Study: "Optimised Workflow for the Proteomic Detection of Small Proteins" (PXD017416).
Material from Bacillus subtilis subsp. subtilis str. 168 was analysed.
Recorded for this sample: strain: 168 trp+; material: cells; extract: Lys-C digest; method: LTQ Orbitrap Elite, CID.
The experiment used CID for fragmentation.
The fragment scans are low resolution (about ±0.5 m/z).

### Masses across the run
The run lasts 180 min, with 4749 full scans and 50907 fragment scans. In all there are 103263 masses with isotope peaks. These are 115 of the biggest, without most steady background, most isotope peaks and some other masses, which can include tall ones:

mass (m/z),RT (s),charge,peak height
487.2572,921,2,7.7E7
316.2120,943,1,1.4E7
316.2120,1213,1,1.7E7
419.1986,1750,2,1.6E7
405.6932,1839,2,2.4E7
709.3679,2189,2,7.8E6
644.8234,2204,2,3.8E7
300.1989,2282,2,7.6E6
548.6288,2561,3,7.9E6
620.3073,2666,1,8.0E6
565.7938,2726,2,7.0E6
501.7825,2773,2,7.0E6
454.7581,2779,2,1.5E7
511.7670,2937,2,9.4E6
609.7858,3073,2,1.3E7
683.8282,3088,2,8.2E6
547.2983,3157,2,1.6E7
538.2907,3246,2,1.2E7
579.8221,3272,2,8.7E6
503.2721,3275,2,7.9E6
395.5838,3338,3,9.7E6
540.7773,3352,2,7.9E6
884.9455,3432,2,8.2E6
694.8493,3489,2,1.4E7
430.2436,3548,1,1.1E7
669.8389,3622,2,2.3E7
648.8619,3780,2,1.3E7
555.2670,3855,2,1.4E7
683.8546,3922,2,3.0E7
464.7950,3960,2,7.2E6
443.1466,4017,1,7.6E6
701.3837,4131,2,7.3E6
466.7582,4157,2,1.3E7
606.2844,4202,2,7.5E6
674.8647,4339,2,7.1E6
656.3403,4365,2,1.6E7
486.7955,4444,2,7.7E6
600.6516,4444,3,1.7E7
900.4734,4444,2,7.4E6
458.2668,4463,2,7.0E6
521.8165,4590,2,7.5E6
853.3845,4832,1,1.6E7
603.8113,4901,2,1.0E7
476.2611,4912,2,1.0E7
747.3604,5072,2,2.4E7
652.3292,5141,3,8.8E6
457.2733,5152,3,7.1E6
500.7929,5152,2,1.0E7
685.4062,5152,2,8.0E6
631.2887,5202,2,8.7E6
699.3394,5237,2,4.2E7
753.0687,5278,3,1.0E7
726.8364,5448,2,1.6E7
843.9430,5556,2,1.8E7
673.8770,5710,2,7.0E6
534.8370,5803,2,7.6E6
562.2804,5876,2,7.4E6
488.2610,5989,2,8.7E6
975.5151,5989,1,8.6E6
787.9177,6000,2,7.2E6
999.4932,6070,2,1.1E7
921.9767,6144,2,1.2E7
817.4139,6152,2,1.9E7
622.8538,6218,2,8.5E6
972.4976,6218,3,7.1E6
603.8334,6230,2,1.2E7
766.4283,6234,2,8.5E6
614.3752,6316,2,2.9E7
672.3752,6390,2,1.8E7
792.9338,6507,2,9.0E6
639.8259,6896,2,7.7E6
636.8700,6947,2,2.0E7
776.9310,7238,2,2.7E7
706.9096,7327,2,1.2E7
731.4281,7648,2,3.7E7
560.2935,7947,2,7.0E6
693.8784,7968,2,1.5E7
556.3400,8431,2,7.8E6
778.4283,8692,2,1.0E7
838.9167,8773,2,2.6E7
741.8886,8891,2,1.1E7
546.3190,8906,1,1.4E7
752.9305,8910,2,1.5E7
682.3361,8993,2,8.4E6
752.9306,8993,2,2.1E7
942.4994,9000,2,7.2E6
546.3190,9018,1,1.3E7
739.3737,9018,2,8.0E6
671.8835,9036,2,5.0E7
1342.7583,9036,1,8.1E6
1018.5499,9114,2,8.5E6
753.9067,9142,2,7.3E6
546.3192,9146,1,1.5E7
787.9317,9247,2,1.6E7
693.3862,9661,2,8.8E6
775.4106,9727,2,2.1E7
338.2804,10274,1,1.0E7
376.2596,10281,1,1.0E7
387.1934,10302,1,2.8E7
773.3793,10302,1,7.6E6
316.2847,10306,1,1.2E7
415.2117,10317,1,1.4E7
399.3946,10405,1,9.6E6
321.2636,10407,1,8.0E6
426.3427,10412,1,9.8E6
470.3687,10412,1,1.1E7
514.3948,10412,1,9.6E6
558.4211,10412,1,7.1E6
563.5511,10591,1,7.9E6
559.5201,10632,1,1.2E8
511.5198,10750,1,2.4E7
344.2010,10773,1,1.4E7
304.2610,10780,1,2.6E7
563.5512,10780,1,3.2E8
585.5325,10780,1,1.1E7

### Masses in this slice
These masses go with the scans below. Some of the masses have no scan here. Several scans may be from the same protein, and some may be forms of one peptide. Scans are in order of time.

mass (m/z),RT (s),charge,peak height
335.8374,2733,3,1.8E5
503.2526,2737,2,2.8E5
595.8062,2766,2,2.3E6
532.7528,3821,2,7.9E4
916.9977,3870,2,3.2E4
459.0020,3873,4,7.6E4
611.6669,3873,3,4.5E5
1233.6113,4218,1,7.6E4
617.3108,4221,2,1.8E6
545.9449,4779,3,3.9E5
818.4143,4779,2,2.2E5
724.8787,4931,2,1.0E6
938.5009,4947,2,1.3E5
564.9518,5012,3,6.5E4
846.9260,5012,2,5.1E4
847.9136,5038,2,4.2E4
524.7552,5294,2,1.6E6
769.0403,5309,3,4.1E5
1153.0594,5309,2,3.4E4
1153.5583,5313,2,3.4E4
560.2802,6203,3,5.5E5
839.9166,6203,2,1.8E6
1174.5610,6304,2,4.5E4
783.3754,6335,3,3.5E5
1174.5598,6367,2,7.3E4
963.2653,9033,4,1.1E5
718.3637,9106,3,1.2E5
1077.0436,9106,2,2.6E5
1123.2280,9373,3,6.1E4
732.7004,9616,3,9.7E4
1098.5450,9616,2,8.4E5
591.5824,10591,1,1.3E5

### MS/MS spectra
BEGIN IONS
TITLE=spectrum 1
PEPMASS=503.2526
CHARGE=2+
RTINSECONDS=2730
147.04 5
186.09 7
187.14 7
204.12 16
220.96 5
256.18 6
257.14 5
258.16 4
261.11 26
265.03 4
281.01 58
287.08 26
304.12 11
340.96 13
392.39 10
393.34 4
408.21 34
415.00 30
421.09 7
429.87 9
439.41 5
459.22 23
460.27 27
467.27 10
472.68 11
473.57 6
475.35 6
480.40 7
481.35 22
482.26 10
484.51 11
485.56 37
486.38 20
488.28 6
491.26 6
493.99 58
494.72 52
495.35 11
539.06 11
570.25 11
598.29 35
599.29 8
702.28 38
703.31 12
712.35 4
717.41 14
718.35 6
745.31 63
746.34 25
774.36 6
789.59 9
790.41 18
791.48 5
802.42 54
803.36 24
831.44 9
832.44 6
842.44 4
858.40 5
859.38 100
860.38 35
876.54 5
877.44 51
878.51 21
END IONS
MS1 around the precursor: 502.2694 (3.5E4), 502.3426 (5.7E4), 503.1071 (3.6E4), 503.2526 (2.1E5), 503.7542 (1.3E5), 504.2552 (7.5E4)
Annotated peaks: y1+ +K 147.04, y2+ +G 204.12, y3+ +G 261.11, y4+ +F 408.21, y6+ +YM 702.28, y7+ +R 858.40, y7++ 429.87, b2+ +FR 304.12, b3+ +Y 467.27, b4+ +M 598.29, b5+ +F 745.31, b6+ +G 802.42, b7+ +G 859.38, y2-H2O+ 186.09, y2-NH3+ 187.14, b2-NH3+ 287.08, b7-NH3+ 842.44, a4+ 570.25, a6+ 774.36, p-H2O++ 493.99, b4+ M+1 599.29, y6+ M+1 703.31, b5+ M+1 746.34, b6+ M+1 803.36, b7+ M+1 860.38
Call: FRYMFGGK
Assignment confidence: very strong
Source protein: Acetoin:2,6-dichlorophenolindophenol oxidoreductase subunit beta (acoB, O34591)

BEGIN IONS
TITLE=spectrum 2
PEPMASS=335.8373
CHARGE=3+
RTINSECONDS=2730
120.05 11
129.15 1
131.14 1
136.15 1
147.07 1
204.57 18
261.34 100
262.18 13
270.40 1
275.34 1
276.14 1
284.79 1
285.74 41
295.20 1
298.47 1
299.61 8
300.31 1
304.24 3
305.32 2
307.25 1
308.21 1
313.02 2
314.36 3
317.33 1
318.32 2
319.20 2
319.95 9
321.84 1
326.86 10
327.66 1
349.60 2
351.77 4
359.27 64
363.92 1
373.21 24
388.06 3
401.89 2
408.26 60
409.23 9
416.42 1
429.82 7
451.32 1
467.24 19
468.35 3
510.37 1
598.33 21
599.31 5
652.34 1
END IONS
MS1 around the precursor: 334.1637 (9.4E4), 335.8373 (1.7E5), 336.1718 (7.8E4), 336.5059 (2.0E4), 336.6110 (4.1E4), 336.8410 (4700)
The same neutral mass as scan 1, in a different charge state and at about the same time. The peaks in common include scan 1's b2+, b3+, b4+, y3+, y4+ and y7++.
Annotated peaks: y3+ +GGK 261.34, y4+ +F 408.26, y4++ 204.57, y6++ +YM 351.77, y7++ +R 429.82, b2+ +FR 304.24, b3+ +Y 467.24, b4+ +M 598.33, b4++ 299.61, b5++ +F 373.21, imm. F 120.05, y4+ M+1 409.23, b3+ M+1 468.35, b4+ M+1 599.31
Call: FRYMFGGK
Assignment confidence: very strong
Source protein: Acetoin:2,6-dichlorophenolindophenol oxidoreductase subunit beta (acoB, O34591)

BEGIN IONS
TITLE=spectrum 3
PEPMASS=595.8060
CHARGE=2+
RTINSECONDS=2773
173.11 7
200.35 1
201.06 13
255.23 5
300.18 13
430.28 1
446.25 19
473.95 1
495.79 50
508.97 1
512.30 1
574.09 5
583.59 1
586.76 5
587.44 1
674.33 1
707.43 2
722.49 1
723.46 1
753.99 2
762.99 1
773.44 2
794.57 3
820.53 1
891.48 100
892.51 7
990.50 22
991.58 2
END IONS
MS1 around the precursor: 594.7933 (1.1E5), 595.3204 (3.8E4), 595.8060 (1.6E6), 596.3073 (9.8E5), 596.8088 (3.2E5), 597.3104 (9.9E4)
Annotated peaks: y7+ 794.57, y8+ +P 891.48, y8++ 446.25, y9+ +V 990.50, y9++ 495.79, b2+ +TV 201.06, b3+ +V 300.18, a2+ 173.11, p-H2O++ 586.76, y8+ M+1 892.51, y9+ M+1 991.58
Call: TVVPSNPYDAK
Assignment confidence: very strong
Source protein: Acetoin:2,6-dichlorophenolindophenol oxidoreductase subunit beta (acoB, O34591)

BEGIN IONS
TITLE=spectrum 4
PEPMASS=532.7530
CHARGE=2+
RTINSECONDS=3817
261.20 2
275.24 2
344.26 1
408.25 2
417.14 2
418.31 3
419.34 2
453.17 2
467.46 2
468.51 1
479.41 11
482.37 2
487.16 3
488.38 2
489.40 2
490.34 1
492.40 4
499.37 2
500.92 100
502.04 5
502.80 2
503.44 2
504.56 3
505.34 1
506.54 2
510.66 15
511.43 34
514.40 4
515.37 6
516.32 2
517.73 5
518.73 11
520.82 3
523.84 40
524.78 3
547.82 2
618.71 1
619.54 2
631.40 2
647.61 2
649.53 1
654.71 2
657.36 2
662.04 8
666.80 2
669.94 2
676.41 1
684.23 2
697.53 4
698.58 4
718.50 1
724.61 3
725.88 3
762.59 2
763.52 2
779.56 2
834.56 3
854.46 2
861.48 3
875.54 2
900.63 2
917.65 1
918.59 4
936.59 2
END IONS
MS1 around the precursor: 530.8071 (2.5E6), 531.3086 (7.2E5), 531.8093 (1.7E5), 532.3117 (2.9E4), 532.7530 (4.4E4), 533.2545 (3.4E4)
Relative to scan 1, this peptide measures about 59.00 Da heavier. Shifted by that mass: scan 1's b4+ to 657.36, b6+ to 861.48, b7+ to 918.59.
Annotated peaks: b3+ +[+43.0058]-FRY 510.66, b4+ +M[+15.9949] 657.36, b6+ +FG 861.48, b7+ +G 918.59, b3-H2O+ 492.40, p-H2O++ 523.84
Call: [+43.0058]-FRYM[+15.9949]FGGK
Assignment confidence: weak
Source protein: Acetoin:2,6-dichlorophenolindophenol oxidoreductase subunit beta (acoB, O34591), if the peptide is right

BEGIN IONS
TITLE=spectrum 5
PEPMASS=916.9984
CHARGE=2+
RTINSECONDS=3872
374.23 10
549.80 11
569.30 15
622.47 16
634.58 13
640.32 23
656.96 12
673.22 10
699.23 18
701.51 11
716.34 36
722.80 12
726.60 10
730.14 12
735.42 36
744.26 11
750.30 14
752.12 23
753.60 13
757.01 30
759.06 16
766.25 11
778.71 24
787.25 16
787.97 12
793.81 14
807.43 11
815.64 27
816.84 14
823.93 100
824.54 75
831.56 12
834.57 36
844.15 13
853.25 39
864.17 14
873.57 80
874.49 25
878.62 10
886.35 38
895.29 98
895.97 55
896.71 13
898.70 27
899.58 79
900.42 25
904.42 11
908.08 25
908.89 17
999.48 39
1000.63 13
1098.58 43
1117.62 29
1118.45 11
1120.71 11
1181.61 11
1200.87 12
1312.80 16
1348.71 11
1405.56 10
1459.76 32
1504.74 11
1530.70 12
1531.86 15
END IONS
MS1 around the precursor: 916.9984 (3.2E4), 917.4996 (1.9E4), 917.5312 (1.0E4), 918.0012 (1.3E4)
Annotated peaks: y4+ 374.23, y7+ +TLF 735.42, y8+ +V 834.57, y11+ +GND 1120.71, y15++ 823.93, b9+ 999.48, b10+ +V 1098.58, b10++ 549.80, b12+ +TL 1312.80, b12++ 656.96, b13+ +F 1459.76, b14+ +A 1530.70, b16++ +VG 844.15, b11-H2O+ 1181.61, p-H2O++ 908.08, b9+ M+1 1000.63
Call: ADIKREGNDVTLFAVGK
Assignment confidence: very strong
Source protein: Acetoin:2,6-dichlorophenolindophenol oxidoreductase subunit beta (acoB, O34591)

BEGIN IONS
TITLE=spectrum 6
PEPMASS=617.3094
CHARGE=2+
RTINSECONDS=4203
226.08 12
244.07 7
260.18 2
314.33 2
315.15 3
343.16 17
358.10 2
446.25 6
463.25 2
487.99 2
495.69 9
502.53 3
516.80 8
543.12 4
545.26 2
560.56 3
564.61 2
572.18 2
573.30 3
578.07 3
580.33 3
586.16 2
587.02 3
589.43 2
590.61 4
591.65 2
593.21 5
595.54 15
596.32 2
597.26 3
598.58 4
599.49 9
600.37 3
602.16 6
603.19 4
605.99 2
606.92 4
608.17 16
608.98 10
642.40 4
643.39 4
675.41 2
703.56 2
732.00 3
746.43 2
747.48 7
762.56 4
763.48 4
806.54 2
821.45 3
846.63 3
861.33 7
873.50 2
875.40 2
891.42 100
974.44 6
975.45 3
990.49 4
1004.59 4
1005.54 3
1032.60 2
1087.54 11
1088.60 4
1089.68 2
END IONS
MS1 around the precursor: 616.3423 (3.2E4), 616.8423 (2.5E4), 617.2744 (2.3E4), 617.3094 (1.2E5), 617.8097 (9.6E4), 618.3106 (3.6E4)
Compared with scan 3, the neutral mass is about 43.01 Da heavier. The peaks in common include that scan's y8+, y9+ and y9++. Shifted by that mass: scan 3's b2+ to 244.07, b3+ to 343.16.
Annotated peaks: y5+ 593.21, y8+ +PSN 891.42, y9+ +V 990.49, y9++ 495.69, y10++ +V 545.26, b2+ +[+43.0058]-TV 244.07, b3+ +V 343.16, b10+ 1087.54, b2-H2O+ 226.08, p-H2O++ 608.17, b10+ M+1 1088.60
Call: [+43.0058]-TVVPSNPYDAK
Assignment confidence: strong
Source protein: Acetoin:2,6-dichlorophenolindophenol oxidoreductase subunit beta (acoB, O34591)

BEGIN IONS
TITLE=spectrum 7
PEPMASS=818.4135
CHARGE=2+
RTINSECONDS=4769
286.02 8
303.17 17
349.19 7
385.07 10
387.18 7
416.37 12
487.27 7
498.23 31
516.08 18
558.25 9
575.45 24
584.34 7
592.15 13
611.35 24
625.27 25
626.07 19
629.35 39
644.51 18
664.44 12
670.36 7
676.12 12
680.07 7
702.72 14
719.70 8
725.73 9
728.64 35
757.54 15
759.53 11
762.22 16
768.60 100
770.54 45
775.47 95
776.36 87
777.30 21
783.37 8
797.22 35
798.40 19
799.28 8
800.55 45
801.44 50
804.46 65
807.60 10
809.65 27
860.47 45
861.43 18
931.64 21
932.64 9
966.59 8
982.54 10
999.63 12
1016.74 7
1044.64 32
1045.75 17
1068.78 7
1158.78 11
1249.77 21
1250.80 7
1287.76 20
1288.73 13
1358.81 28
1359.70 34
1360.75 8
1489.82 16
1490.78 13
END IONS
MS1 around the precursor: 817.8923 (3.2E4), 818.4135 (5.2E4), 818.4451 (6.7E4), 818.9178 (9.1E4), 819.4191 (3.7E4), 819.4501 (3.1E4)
Annotated peaks: y3+ +AMK 349.19, b8+ 860.47, b9+ +A 931.64, b10+ +I 1044.64, b11+ +N 1158.78, b12+ +E 1287.76, b12++ 644.51, b13+ +A 1358.81, b13++ 680.07, b14+ +M 1489.82, y7-NH3+ 759.53, a10+ 1016.74, p-H2O++ 809.65, b8+ M+1 861.43, b9+ M+1 932.64, b10+ M+1 1045.75, b12+ M+1 1288.73, b14+ M+1 1490.78
Call: ARVISMSDAINEAMK
Assignment confidence: very strong
Source protein: Acetoin:2,6-dichlorophenolindophenol oxidoreductase subunit beta (acoB, O34591)

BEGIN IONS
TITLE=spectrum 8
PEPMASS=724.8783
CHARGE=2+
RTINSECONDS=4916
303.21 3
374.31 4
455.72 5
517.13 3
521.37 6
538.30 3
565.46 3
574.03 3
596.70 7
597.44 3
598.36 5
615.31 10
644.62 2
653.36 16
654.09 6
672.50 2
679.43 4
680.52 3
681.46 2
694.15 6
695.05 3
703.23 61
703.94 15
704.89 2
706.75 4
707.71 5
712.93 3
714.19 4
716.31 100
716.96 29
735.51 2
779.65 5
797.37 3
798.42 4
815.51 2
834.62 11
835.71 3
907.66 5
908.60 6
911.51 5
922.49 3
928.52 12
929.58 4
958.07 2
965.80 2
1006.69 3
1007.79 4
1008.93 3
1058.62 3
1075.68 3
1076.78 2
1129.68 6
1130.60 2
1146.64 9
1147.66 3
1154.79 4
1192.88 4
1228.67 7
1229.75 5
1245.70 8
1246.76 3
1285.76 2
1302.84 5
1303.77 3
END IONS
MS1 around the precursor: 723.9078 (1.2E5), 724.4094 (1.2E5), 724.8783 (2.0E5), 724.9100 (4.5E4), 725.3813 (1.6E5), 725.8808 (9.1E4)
Against scan 5, this peptide measures about 384.24 Da lighter. Shared peaks include scan 5's y4+, y7+ and y8+. Moved by the same mass: scan 5's b9+ to 615.31 (b5+ here), b12+ to 928.52 (b8+ here), b13+ to 1075.68 (b9+ here), b14+ to 1146.64 (b10+ here).
Annotated peaks: y3+ +VGK 303.21, y4+ +A 374.31, y5+ +F 521.37, y7+ +TL 735.51, y8+ +V 834.62, b5+ 615.31, b7+ +VT 815.51, b8+ +L 928.52, b9+ +F 1075.68, b10+ +A 1146.64, b11+ +V 1245.70, b12+ +G 1302.84, b5-H2O+ 597.44, b5-NH3+ 598.36, b7-H2O+ 797.37, b7-NH3+ 798.42, b8-NH3+ 911.51, b9-NH3+ 1058.62, b10-NH3+ 1129.68, b11-NH3+ 1228.67, b12-NH3+ 1285.76, p-H2O++ 716.31, y8+ M+1 835.71, b8+ M+1 929.58, b9+ M+1 1076.78, b10-NH3+ M+1 1130.60, b10+ M+1 1147.66, b11-NH3+ M+1 1229.75, b11+ M+1 1246.76, b12+ M+1 1303.77
Call: [+43.0058]-REGNDVTLFAVGK
Assignment confidence: moderate
Source protein: Acetoin:2,6-dichlorophenolindophenol oxidoreductase subunit beta (acoB, O34591), if the peptide is right

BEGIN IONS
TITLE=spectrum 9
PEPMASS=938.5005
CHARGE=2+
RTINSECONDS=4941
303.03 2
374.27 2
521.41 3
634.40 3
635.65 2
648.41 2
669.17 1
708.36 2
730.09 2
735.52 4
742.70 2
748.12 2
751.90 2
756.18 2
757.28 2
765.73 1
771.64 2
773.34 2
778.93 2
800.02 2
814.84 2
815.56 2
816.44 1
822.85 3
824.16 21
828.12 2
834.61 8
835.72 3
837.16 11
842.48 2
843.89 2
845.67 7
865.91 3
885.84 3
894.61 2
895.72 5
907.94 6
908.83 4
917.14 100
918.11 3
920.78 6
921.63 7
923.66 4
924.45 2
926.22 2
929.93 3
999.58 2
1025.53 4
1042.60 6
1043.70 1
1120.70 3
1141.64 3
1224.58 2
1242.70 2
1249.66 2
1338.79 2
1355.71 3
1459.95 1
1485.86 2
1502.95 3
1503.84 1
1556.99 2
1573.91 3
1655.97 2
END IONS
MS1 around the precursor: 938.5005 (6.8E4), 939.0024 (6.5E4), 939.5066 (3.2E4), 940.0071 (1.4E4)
Against scan 5, this peptide measures about 43.00 Da heavier. Shared peaks include that scan's y4+, y7+, y8+, y11+ and y15++. Moved by the same mass: that scan's b9+ to 1042.60, b10+ to 1141.64, b12+ to 1355.71, b13+ to 1502.95, b14+ to 1573.91.
Annotated peaks: y4+ 374.27, y5+ +F 521.41, y6+ +L 634.40, y7+ +T 735.52, y8+ +V 834.61, y11+ +GND 1120.70, y15++ 824.16, b9+ 1042.60, b10+ +V 1141.64, b11+ +T 1242.70, b12+ +L 1355.71, b13+ +F 1502.95, b14+ +A 1573.91, b15++ +V 837.16, b9-NH3+ 1025.53, y8+ M+1 835.72, b9+ M+1 1043.70, b13+ M+1 1503.84
Call: [+43.0058]-ADIKREGNDVTLFAVGK
Assignment confidence: moderate
Alternatives: ADIK[+43.0058]REGNDVTLFAVGK (very weak)
Source protein: Acetoin:2,6-dichlorophenolindophenol oxidoreductase subunit beta (acoB, O34591)

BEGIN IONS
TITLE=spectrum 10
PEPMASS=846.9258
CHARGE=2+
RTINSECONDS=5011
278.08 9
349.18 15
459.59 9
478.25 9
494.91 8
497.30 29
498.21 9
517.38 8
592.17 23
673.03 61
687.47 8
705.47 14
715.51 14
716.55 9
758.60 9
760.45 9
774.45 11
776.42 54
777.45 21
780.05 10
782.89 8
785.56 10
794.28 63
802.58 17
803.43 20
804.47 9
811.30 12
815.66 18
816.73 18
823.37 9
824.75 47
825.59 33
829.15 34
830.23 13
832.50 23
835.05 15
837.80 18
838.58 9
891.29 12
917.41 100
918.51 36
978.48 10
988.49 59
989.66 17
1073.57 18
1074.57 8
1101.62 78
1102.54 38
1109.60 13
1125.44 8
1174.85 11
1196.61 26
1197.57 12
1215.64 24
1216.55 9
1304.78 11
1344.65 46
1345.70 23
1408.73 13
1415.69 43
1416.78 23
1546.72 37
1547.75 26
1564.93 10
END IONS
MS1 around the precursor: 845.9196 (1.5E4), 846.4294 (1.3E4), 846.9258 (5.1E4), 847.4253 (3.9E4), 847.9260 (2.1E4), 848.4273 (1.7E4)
Compared with scan 7, the neutral mass is about 57.02 Da heavier. The peaks in common include scan 7's y3+. Moved by the same mass: scan 7's b8+ to 917.41, b9+ to 988.49, b10+ to 1101.62, b11+ to 1215.64, b12+ to 1344.65.
Annotated peaks: y2+ +MK 278.08, y3+ +A 349.18, y4+ +E 478.25, y5+ +N 592.17, y6+ +I 705.47, y7+ +A 776.42, y8+ +D 891.29, y9+ +S 978.48, y10+ +M 1109.60, y11+ +S 1196.61, y13+ +VI 1408.73, y14++ +R 782.89, b4+ 497.30, b6+ +SM 715.51, b8+ +SD 917.41, b9+ +A 988.49, b9++ 494.91, b10+ +I 1101.62, b11+ +N 1215.64, b12+ +E 1344.65, b12++ 673.03, b13+ +A 1415.69, b14+ +M 1546.72, a10+ 1073.57, p-H2O++ 837.80, b4+ M+1 498.21, y7+ M+1 777.45, b8+ M+1 918.51, b9+ M+1 989.66, b10+ M+1 1102.54, b11+ M+1 1216.55, b12+ M+1 1345.70, b13+ M+1 1416.78
Call: [+57.0215]-ARVISMSDAINEAMK
Assignment confidence: strong
Source protein: Acetoin:2,6-dichlorophenolindophenol oxidoreductase subunit beta (acoB, O34591)

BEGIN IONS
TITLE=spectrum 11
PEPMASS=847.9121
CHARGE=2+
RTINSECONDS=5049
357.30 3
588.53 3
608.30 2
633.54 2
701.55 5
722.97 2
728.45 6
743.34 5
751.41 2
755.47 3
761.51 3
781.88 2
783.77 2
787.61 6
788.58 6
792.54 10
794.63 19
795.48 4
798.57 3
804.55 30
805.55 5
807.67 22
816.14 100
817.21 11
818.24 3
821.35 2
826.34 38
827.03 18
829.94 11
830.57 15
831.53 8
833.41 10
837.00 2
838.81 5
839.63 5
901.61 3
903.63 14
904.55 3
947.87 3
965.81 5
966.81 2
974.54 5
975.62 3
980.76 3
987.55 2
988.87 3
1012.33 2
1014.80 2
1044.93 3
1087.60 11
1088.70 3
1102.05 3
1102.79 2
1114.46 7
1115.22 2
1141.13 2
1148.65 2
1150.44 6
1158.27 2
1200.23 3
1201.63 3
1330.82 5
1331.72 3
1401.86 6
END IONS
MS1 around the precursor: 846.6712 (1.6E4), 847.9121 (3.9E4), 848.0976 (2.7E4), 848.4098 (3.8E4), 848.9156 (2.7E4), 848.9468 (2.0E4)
Annotated peaks: nothing assigned
Call: not identified

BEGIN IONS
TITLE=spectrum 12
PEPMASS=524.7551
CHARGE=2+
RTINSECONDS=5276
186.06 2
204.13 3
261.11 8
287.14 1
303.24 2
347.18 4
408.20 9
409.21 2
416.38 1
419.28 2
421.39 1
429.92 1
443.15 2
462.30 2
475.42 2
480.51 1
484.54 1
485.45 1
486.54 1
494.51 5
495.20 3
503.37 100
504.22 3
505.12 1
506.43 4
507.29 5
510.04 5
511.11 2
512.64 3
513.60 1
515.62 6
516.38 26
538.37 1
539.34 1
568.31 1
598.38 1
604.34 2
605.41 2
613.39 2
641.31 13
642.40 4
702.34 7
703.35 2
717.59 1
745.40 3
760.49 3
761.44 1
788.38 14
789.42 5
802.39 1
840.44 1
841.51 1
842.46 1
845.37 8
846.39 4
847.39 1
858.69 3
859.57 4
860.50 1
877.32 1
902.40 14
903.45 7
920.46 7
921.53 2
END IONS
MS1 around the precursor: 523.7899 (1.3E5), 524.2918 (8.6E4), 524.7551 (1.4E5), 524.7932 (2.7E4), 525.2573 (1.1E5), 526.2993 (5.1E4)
Compared with scan 1, the neutral mass is about 43.00 Da heavier. Recurring here: that scan's y2+, y3+, y4+ and y6+. Shifted by that mass: scan 1's b2+ to 347.18, b4+ to 641.31, b5+ to 788.38, b6+ to 845.37, b7+ to 902.40.
Annotated peaks: y2+ +GK 204.13, y3+ +G 261.11, y4+ +F 408.20, y6+ +YM 702.34, b2+ +[+43.0058]-FR 347.18, b4+ +YM 641.31, b5+ +F 788.38, b6+ +G 845.37, b7+ +G 902.40, y4+ M+1 409.21, b4+ M+1 642.40, y6+ M+1 703.35, b5+ M+1 789.42, b6+ M+1 846.39, b7+ M+1 903.45
Call: [+43.0058]-FRYMFGGK
Assignment confidence: strong
Source protein: Acetoin:2,6-dichlorophenolindophenol oxidoreductase subunit beta (acoB, O34591)

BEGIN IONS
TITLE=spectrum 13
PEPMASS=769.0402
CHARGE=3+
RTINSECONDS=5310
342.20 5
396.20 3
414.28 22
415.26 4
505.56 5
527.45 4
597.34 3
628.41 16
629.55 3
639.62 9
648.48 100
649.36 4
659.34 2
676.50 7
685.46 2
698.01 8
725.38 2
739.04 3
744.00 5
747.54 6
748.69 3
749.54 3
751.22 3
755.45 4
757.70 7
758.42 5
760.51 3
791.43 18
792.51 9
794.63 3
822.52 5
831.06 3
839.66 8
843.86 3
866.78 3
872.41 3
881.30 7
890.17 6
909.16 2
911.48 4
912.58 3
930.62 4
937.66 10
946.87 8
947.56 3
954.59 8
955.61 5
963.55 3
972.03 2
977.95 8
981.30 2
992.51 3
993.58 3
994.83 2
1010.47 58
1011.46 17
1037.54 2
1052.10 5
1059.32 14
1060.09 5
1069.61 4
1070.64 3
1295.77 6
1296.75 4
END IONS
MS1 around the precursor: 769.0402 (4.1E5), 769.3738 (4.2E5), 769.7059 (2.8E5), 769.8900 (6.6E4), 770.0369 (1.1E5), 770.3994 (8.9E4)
Annotated peaks: y4+ 414.28, y5+ +I 527.45, y6+ +T 628.41, y7+ +Y 791.43, y8+ +Y 954.59, y9+ +D 1069.61, y11+ +PE 1295.77, y11++ 648.48, y12++ +V 698.01, y18++ 1059.32, b5+ 597.34, b6+ +K 725.38, b9+ +GEV 1010.47, b12++ +PED 676.50, y11-H2O++ 639.62, b9-H2O+ 992.51, b16-H2O++ 937.66, y4+ M+1 415.26, y6+ M+1 629.55, y7+ M+1 792.51, y8+ M+1 955.61, b9+ M+1 1011.46, y9+ M+1 1070.64, y11+ M+1 1296.75
Call: TSYNMKGEVPEDYYTIPLGK
Assignment confidence: very strong
Source protein: Acetoin:2,6-dichlorophenolindophenol oxidoreductase subunit beta (acoB, O34591)

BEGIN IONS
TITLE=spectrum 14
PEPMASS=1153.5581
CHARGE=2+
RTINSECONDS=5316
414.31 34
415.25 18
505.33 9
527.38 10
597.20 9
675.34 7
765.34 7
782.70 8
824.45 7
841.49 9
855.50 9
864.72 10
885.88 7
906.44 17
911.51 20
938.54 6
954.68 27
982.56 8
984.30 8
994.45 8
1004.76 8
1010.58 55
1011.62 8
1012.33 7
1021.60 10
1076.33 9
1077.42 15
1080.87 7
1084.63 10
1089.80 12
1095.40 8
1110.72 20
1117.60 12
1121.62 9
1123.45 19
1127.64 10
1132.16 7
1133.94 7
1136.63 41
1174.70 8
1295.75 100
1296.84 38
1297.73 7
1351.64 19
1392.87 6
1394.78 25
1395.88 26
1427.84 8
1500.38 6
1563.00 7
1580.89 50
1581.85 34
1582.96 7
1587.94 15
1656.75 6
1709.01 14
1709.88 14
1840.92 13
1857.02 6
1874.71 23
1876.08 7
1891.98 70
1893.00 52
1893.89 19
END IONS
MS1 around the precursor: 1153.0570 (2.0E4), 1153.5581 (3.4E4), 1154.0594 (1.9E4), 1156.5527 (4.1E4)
Annotated peaks: y4+ 414.31, y5+ +I 527.38, y8+ +YYT 954.68, y11+ +PED 1295.75, y12+ +V 1394.78, y14+ +GE 1580.89, y15+ +K 1709.01, b5+ 597.20, b8+ +KGE 911.51, b9+ +V 1010.58, b12+ +PED 1351.64, b16+ 1891.98, y14-H2O+ 1563.00, b7-NH3+ 765.34, a9+ 982.56, b9+ M+1 1011.62, y11+ M+1 1296.84, y12+ M+1 1395.88, y14+ M+1 1581.85, y15+ M+1 1709.88, b16+ M+1 1893.00
Call: TSYNMKGEVPEDYYTIPLGK as its M+1 isotope
Assignment confidence: strong
Source protein: Acetoin:2,6-dichlorophenolindophenol oxidoreductase subunit beta (acoB, O34591)

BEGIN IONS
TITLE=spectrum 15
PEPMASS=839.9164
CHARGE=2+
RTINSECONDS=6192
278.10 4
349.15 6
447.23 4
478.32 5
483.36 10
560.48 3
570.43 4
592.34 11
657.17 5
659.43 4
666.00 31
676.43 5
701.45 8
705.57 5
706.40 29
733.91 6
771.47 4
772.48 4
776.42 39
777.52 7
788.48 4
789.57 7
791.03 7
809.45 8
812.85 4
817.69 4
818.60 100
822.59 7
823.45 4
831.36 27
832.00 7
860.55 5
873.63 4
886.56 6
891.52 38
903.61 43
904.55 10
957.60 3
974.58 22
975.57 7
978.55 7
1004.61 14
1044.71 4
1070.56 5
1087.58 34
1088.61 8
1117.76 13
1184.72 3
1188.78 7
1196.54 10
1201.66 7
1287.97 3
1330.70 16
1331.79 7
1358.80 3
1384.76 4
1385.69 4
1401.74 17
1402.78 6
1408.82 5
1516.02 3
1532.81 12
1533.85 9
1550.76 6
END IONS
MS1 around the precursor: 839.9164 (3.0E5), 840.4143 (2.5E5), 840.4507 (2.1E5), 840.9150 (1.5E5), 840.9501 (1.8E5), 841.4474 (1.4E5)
Compared with scan 10, this peptide measures about 14.02 Da lighter. Shared peaks include scan 10's y4+, y5+, y6+, y7+, y8+, y9+, y11+ and y13+. Shifted by that mass: that scan's b4+ to 483.36, b6+ to 701.45, b8+ to 903.61, b9+ to 974.58, b10+ to 1087.58.
Annotated peaks: y2+ +MK 278.10, y3+ +A 349.15, y4+ +E 478.32, y5+ +N 592.34, y6+ +I 705.57, y7+ +A 776.42, y8+ +D 891.52, y9+ +S 978.55, y11+ +SM 1196.54, y13+ +VI 1408.82, b4+ 483.36, b5+ +S 570.43, b6+ +M 701.45, b7+ +S 788.48, b8+ +D 903.61, b9+ +A 974.58, b10+ +I 1087.58, b11+ +N 1201.66, b12+ +E 1330.70, b12++ 666.00, b13+ +A 1401.74, b14+ +M 1532.81, b7-NH3+ 771.47, b8-NH3+ 886.56, b9-NH3+ 957.60, b10-NH3+ 1070.56, b11-NH3+ 1184.72, b13-NH3+ 1384.76, y7+ M+1 777.52, b8+ M+1 904.55, b9+ M+1 975.57, b10+ M+1 1088.61, b12+ M+1 1331.79, b13-NH3+ M+1 1385.69, b13+ M+1 1402.78, b14+ M+1 1533.85
Call: [+43.0058]-ARVISMSDAINEAMK
Assignment confidence: strong
Source protein: Acetoin:2,6-dichlorophenolindophenol oxidoreductase subunit beta (acoB, O34591)

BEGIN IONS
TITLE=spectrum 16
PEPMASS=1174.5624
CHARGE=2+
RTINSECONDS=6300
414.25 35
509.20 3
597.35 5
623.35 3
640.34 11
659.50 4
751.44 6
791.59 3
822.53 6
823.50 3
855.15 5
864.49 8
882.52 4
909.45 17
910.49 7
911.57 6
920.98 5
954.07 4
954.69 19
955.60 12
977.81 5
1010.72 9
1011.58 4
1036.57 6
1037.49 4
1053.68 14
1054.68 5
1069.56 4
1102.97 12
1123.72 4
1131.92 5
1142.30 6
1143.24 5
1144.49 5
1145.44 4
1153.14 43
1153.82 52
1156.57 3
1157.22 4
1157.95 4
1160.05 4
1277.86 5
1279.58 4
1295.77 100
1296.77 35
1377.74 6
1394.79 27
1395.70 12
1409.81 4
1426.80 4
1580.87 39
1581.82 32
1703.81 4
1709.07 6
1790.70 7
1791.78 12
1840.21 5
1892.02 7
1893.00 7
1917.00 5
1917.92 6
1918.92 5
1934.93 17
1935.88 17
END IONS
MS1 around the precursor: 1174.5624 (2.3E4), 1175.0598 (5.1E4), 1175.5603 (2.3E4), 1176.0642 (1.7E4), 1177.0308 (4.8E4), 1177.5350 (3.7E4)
Compared with scan 13, the neutral mass is about 43.01 Da heavier. Recurring here: that scan's y4+, y7+, y8+, y9+ and y11+. Shifted by that mass: that scan's b5+ to 640.34, b9+ to 1053.68.
Annotated peaks: y4+ 414.25, y7+ +YTI 791.59, y8+ +Y 954.69, y9+ +D 1069.56, y11+ +PE 1295.77, y12+ +V 1394.79, y14+ +GE 1580.87, y15+ +K 1709.07, y15++ 855.15, y17++ +NM 977.81, y19++ +SY 1102.97, b4+ 509.20, b5+ +M 640.34, b9+ 1053.68, b11+ +PE 1279.58, b16+ 1934.93, y11-H2O+ 1277.86, b5-NH3+ 623.35, b6-NH3+ 751.44, b9-NH3+ 1036.57, b14-NH3+ 1703.81, b16-H2O+ 1917.00, y8+ M+1 955.60, b9-NH3+ M+1 1037.49, b9+ M+1 1054.68, y11+ M+1 1296.77, y12+ M+1 1395.70, y14+ M+1 1581.82, b16+ M+1 1935.88
Call: [+43.0058]-TSYNMKGEVPEDYYTIPLGK
Assignment confidence: strong
Source protein: Acetoin:2,6-dichlorophenolindophenol oxidoreductase subunit beta (acoB, O34591)

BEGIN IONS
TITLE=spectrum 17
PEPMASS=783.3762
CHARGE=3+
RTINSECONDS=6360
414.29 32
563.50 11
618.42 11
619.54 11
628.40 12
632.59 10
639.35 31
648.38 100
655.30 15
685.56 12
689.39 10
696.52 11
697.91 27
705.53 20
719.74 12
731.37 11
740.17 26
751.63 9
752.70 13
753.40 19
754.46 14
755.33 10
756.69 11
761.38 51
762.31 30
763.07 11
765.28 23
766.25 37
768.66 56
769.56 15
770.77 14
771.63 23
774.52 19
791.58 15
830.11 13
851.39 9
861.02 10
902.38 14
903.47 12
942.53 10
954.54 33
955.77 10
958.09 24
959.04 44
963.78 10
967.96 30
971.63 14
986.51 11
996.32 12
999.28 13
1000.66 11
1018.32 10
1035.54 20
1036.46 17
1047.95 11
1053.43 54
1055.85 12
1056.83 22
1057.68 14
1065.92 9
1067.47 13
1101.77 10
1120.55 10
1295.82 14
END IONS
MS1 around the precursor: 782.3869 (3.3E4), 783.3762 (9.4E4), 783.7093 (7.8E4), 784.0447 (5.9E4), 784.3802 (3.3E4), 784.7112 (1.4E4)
The same neutral mass as scan 16, at another charge. A modification may sit on another residue here, which would move the fragments between the two sites. Shared peaks include scan 16's b9+, y4+, y7+ and y11+.
Annotated peaks: y4+ 414.29, y6+ +TI 628.40, y7+ +Y 791.58, y11+ 1295.82, y11++ 648.38, y17++ 999.28, b9+ 1053.43, b14++ 861.02, b16++ +TI 967.96, b19++ +PLG 1101.77, y7-NH3+ 774.52, b9-H2O+ 1035.54, b16-H2O++ 959.04, b12++ or y12++ 697.91, y8+ or b8+ 954.54
Call: TSYNMK[+43.0058]GEVPEDYYTIPLGK
Assignment confidence: weak
Alternatives: [+43.0058]-TSYNMKGEVPEDYYTIPLGK (very weak)
Source protein: Acetoin:2,6-dichlorophenolindophenol oxidoreductase subunit beta (acoB, O34591)

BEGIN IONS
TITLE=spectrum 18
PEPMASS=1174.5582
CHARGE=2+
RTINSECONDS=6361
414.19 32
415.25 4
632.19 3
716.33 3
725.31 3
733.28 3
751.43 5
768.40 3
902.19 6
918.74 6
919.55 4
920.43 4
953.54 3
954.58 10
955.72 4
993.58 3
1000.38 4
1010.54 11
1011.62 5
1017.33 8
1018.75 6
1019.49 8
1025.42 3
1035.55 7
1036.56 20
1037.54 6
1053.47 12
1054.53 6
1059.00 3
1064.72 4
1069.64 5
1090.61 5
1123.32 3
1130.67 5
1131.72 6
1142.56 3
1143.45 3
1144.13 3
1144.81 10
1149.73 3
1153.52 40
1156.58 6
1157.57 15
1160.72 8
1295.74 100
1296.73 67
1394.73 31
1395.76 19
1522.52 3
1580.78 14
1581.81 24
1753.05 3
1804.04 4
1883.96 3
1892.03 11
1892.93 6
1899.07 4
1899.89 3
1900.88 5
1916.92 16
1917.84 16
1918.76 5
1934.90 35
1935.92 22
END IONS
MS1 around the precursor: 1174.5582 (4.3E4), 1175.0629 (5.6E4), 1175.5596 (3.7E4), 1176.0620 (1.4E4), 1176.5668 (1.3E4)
Annotated peaks: nothing assigned
Call: no confident match

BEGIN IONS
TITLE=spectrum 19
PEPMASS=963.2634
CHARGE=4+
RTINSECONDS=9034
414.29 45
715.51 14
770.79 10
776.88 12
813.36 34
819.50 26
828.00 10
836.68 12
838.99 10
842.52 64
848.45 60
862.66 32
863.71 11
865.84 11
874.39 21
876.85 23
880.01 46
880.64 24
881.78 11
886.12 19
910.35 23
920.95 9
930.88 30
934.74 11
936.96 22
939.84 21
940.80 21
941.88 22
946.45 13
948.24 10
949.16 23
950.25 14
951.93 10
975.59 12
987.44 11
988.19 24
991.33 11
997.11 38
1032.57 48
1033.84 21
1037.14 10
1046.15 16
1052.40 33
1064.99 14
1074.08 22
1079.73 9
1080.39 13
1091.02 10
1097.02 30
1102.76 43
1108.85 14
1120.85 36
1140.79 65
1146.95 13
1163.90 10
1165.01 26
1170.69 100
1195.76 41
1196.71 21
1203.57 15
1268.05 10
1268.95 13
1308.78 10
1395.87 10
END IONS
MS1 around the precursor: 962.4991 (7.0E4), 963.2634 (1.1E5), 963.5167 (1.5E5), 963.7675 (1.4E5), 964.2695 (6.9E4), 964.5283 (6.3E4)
Annotated peaks: nothing assigned
Call: no reliable match

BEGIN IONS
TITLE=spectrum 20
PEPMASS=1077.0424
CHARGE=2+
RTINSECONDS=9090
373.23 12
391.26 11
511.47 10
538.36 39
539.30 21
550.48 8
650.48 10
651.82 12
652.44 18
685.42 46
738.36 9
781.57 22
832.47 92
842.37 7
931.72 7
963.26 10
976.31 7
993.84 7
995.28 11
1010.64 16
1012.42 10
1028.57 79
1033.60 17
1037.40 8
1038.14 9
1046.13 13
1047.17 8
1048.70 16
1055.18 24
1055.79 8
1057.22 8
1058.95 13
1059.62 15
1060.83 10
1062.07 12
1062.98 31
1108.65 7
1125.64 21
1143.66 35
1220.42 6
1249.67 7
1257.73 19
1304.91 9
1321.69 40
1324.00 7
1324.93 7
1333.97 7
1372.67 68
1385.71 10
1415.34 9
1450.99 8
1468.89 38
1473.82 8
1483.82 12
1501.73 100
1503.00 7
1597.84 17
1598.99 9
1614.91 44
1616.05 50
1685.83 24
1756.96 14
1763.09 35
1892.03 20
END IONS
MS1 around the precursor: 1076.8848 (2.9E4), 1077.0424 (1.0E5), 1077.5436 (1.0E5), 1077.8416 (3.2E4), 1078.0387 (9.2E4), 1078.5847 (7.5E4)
Annotated peaks: y3+ +EDK 391.26, y4+ +F 538.36, y5+ +F 685.42, y6+ +F 832.47, y7+ +V 931.72, y8+ +P 1028.57, y9+ +D 1143.66, y10+ +N 1257.73, y11+ +D 1372.67, y12+ +E 1501.73, y13+ +I 1614.91, y14+ +A 1685.83, y15+ +A 1756.96, y18++ +LLL 1048.70, b7+ 652.44, b8+ +E 781.57, b10+ +DN 1010.64, b11+ +D 1125.64, b13+ +PV 1321.69, b14+ +F 1468.89, b15+ +F 1616.05, b16+ +F 1763.09, b17+ +E 1892.03, y3-H2O+ 373.23, b11-NH3+ 1108.65, a6+ 511.47, b15-H2O+ or y13-NH3+ 1597.84
Call: GLLLAAIEDNDPVFFFEDK
Assignment confidence: very strong
Source protein: Acetoin:2,6-dichlorophenolindophenol oxidoreductase subunit beta (acoB, O34591)

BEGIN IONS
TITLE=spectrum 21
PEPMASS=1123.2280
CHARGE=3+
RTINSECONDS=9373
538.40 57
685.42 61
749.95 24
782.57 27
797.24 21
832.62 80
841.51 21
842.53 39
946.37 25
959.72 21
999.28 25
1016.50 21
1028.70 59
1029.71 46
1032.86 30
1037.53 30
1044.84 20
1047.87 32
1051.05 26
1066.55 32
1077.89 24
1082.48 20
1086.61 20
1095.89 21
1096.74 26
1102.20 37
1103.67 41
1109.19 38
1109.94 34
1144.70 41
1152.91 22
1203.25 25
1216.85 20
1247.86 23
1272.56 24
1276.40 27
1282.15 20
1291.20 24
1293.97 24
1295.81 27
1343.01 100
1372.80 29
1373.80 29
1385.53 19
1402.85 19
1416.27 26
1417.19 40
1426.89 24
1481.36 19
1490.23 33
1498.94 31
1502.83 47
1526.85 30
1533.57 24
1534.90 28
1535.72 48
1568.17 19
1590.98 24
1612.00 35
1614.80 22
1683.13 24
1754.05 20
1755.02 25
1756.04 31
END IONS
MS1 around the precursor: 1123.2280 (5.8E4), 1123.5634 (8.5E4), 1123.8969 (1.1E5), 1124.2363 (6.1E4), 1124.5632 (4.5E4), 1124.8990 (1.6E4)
Annotated peaks: y4+ 538.40, y5+ +F 685.42, y6+ +F 832.62, y8+ +PV 1028.70, y11+ +DND 1372.80, y13+ +IE 1614.80, y27++ 1534.90, b14+ 1498.94, b14++ 749.95, b15+ +L 1612.00, b16+ +A 1683.13, b17+ +A 1754.05, b8-NH3+ 841.51, y8+ M+1 1029.71, y11+ M+1 1373.80, b17+ M+1 1755.02
Call: TVVPSNPYDAK[+43.0058]GLLLAAIEDNDPVFFFEDK
Assignment confidence: very weak
Alternatives: [+43.0058]-TVVPSNPYDAKGLLLAAIEDNDPVFFFEDK (very weak)
Source protein: Acetoin:2,6-dichlorophenolindophenol oxidoreductase subunit beta (acoB, O34591), if the peptide is right

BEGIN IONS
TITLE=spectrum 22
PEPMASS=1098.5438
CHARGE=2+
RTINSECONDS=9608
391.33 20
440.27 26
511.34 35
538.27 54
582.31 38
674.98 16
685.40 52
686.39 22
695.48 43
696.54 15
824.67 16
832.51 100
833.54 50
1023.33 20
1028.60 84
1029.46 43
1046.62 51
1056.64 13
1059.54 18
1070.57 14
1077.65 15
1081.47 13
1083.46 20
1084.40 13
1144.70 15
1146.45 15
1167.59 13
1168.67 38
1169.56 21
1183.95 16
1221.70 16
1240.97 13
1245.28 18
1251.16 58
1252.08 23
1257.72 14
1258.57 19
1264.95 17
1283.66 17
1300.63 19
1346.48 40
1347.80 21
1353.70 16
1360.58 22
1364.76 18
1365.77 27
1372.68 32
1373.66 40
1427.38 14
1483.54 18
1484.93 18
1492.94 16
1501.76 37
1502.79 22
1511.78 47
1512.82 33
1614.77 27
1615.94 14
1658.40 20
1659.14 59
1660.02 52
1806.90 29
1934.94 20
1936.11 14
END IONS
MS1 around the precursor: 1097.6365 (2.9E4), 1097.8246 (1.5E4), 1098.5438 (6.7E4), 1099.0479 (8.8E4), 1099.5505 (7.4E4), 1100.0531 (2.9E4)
Against scan 20, this peptide measures about 43.00 Da heavier. The peaks in common include scan 20's y4+, y5+, y6+, y8+, y10+, y11+, y12+ and y13+. Shifted by that mass: that scan's b7+ to 695.48, b8+ to 824.67, b11+ to 1168.67, b13+ to 1364.76, b14+ to 1511.78.
Annotated peaks: y3+ +EDK 391.33, y4+ +F 538.27, y5+ +F 685.40, y6+ +F 832.51, y8+ +PV 1028.60, y10+ +ND 1257.72, y11+ +D 1372.68, y12+ +E 1501.76, y13+ +I 1614.77, b4+ 440.27, b5+ +A 511.34, b6+ +A 582.31, b7+ +I 695.48, b8+ +E 824.67, b11+ +DND 1168.67, b13+ +PV 1364.76, b14+ +F 1511.78, b17+ +FFE 1934.94, b13-NH3+ 1347.80, y5+ M+1 686.39, b7+ M+1 696.54, y6+ M+1 833.54, y8+ M+1 1029.46, b11+ M+1 1169.56, y12+ M+1 1502.79, b14+ M+1 1512.82, y13+ M+1 1615.94, b17+ M+1 1936.11
Call: [+43.0058]-GLLLAAIEDNDPVFFFEDK
Assignment confidence: strong
Source protein: Acetoin:2,6-dichlorophenolindophenol oxidoreductase subunit beta (acoB, O34591)

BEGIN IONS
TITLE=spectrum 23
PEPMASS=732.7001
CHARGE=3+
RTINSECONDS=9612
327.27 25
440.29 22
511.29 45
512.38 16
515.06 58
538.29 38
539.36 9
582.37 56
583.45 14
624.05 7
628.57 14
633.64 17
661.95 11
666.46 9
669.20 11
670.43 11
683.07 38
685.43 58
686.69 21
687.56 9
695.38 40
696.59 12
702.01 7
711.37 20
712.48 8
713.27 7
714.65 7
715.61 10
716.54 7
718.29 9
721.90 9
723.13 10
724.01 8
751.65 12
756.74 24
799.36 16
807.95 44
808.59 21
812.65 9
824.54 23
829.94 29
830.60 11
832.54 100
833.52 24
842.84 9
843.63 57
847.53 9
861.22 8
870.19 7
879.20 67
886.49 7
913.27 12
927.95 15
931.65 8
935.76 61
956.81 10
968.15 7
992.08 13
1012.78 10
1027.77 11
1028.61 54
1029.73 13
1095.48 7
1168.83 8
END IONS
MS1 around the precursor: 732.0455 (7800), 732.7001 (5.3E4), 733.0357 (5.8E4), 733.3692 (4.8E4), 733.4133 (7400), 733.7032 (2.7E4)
The same neutral mass as scan 22, at another charge and at about the same time. Shared peaks include that scan's b5+, b6+, b7+, b8+, y4+, y5+, y6+ and y8+.
Annotated peaks: y4+ 538.29, y5+ +F 685.43, y6+ +F 832.54, y7+ +V 931.65, y8+ +P 1028.61, y8++ 515.06, y12++ 751.65, y13++ +I 807.95, y14++ +A 843.63, y15++ +A 879.20, y16++ +L 935.76, y17++ +L 992.08, b3+ +[+43.0058]-GLL 327.27, b4+ +L 440.29, b5+ +A 511.29, b6+ +A 582.37, b7+ +I 695.38, b8+ +E 824.54, b12++ 633.64, b13++ +V 683.07, b14++ +F 756.74, b15++ +F 829.94, b17++ +FE 968.15, y15-H2O++ 870.19, b5+ M+1 512.38, y4+ M+1 539.36, b6+ M+1 583.45, y6+ M+1 833.52, y8+ M+1 1029.73
Call: [+43.0058]-GLLLAAIEDNDPVFFFEDK
Assignment confidence: strong
Source protein: Acetoin:2,6-dichlorophenolindophenol oxidoreductase subunit beta (acoB, O34591)

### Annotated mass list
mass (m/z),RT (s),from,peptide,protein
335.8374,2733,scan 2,FRYMFGGK,acoB
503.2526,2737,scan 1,FRYMFGGK,acoB
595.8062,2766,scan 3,TVVPSNPYDAK,acoB
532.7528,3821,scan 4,[+43.0058]-FRYM[+15.9949]FGGK (uncertain),"acoB, if the peptide is right"
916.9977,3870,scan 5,ADIKREGNDVTLFAVGK,acoB
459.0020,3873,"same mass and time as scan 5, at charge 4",ADIKREGNDVTLFAVGK,acoB
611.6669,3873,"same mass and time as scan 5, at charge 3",ADIKREGNDVTLFAVGK,acoB
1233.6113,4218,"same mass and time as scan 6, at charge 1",[+43.0058]-TVVPSNPYDAK,acoB
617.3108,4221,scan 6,[+43.0058]-TVVPSNPYDAK,acoB
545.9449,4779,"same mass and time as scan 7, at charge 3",ARVISMSDAINEAMK,acoB
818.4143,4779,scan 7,ARVISMSDAINEAMK,acoB
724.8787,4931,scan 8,[+43.0058]-REGNDVTLFAVGK (uncertain),"acoB, if the peptide is right"
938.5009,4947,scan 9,[+43.0058]-ADIKREGNDVTLFAVGK (site uncertain),acoB
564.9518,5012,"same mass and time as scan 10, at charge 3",[+57.0215]-ARVISMSDAINEAMK,acoB
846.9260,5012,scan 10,[+57.0215]-ARVISMSDAINEAMK,acoB
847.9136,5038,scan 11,unlabelled,-
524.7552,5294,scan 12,[+43.0058]-FRYMFGGK,acoB
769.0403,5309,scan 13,TSYNMKGEVPEDYYTIPLGK,acoB
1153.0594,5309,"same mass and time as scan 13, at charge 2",TSYNMKGEVPEDYYTIPLGK,acoB
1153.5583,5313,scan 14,TSYNMKGEVPEDYYTIPLGK as its M+1 isotope,acoB
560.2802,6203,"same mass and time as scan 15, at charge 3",[+43.0058]-ARVISMSDAINEAMK,acoB
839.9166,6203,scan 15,[+43.0058]-ARVISMSDAINEAMK,acoB
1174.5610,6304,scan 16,[+43.0058]-TSYNMKGEVPEDYYTIPLGK,acoB
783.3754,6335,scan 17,TSYNMK[+43.0058]GEVPEDYYTIPLGK (site uncertain),acoB
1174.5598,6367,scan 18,unlabelled,-
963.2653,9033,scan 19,unlabelled,-
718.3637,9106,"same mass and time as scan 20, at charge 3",GLLLAAIEDNDPVFFFEDK,acoB
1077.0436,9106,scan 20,GLLLAAIEDNDPVFFFEDK,acoB
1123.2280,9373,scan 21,TVVPSNPYDAK[+43.0058]GLLLAAIEDNDPVFFFEDK (only a guess),"acoB, if the peptide is right"
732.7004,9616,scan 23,[+43.0058]-GLLLAAIEDNDPVFFFEDK,acoB
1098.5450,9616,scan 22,[+43.0058]-GLLLAAIEDNDPVFFFEDK,acoB
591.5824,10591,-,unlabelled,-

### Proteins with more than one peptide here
- Scans 1, 2, 3, 5, 6, 7, 9, 10, 12, 13, 14, 15, 16, 17, 20, 22 and 23: 6 peptides of Acetoin:2,6-dichlorophenolindophenol oxidoreductase subunit beta (acoB, O34591). These scans cover residues 2-16, 114-121 and 158-224 of its 342 residues. Scans 4, 8 and 21 may belong here too.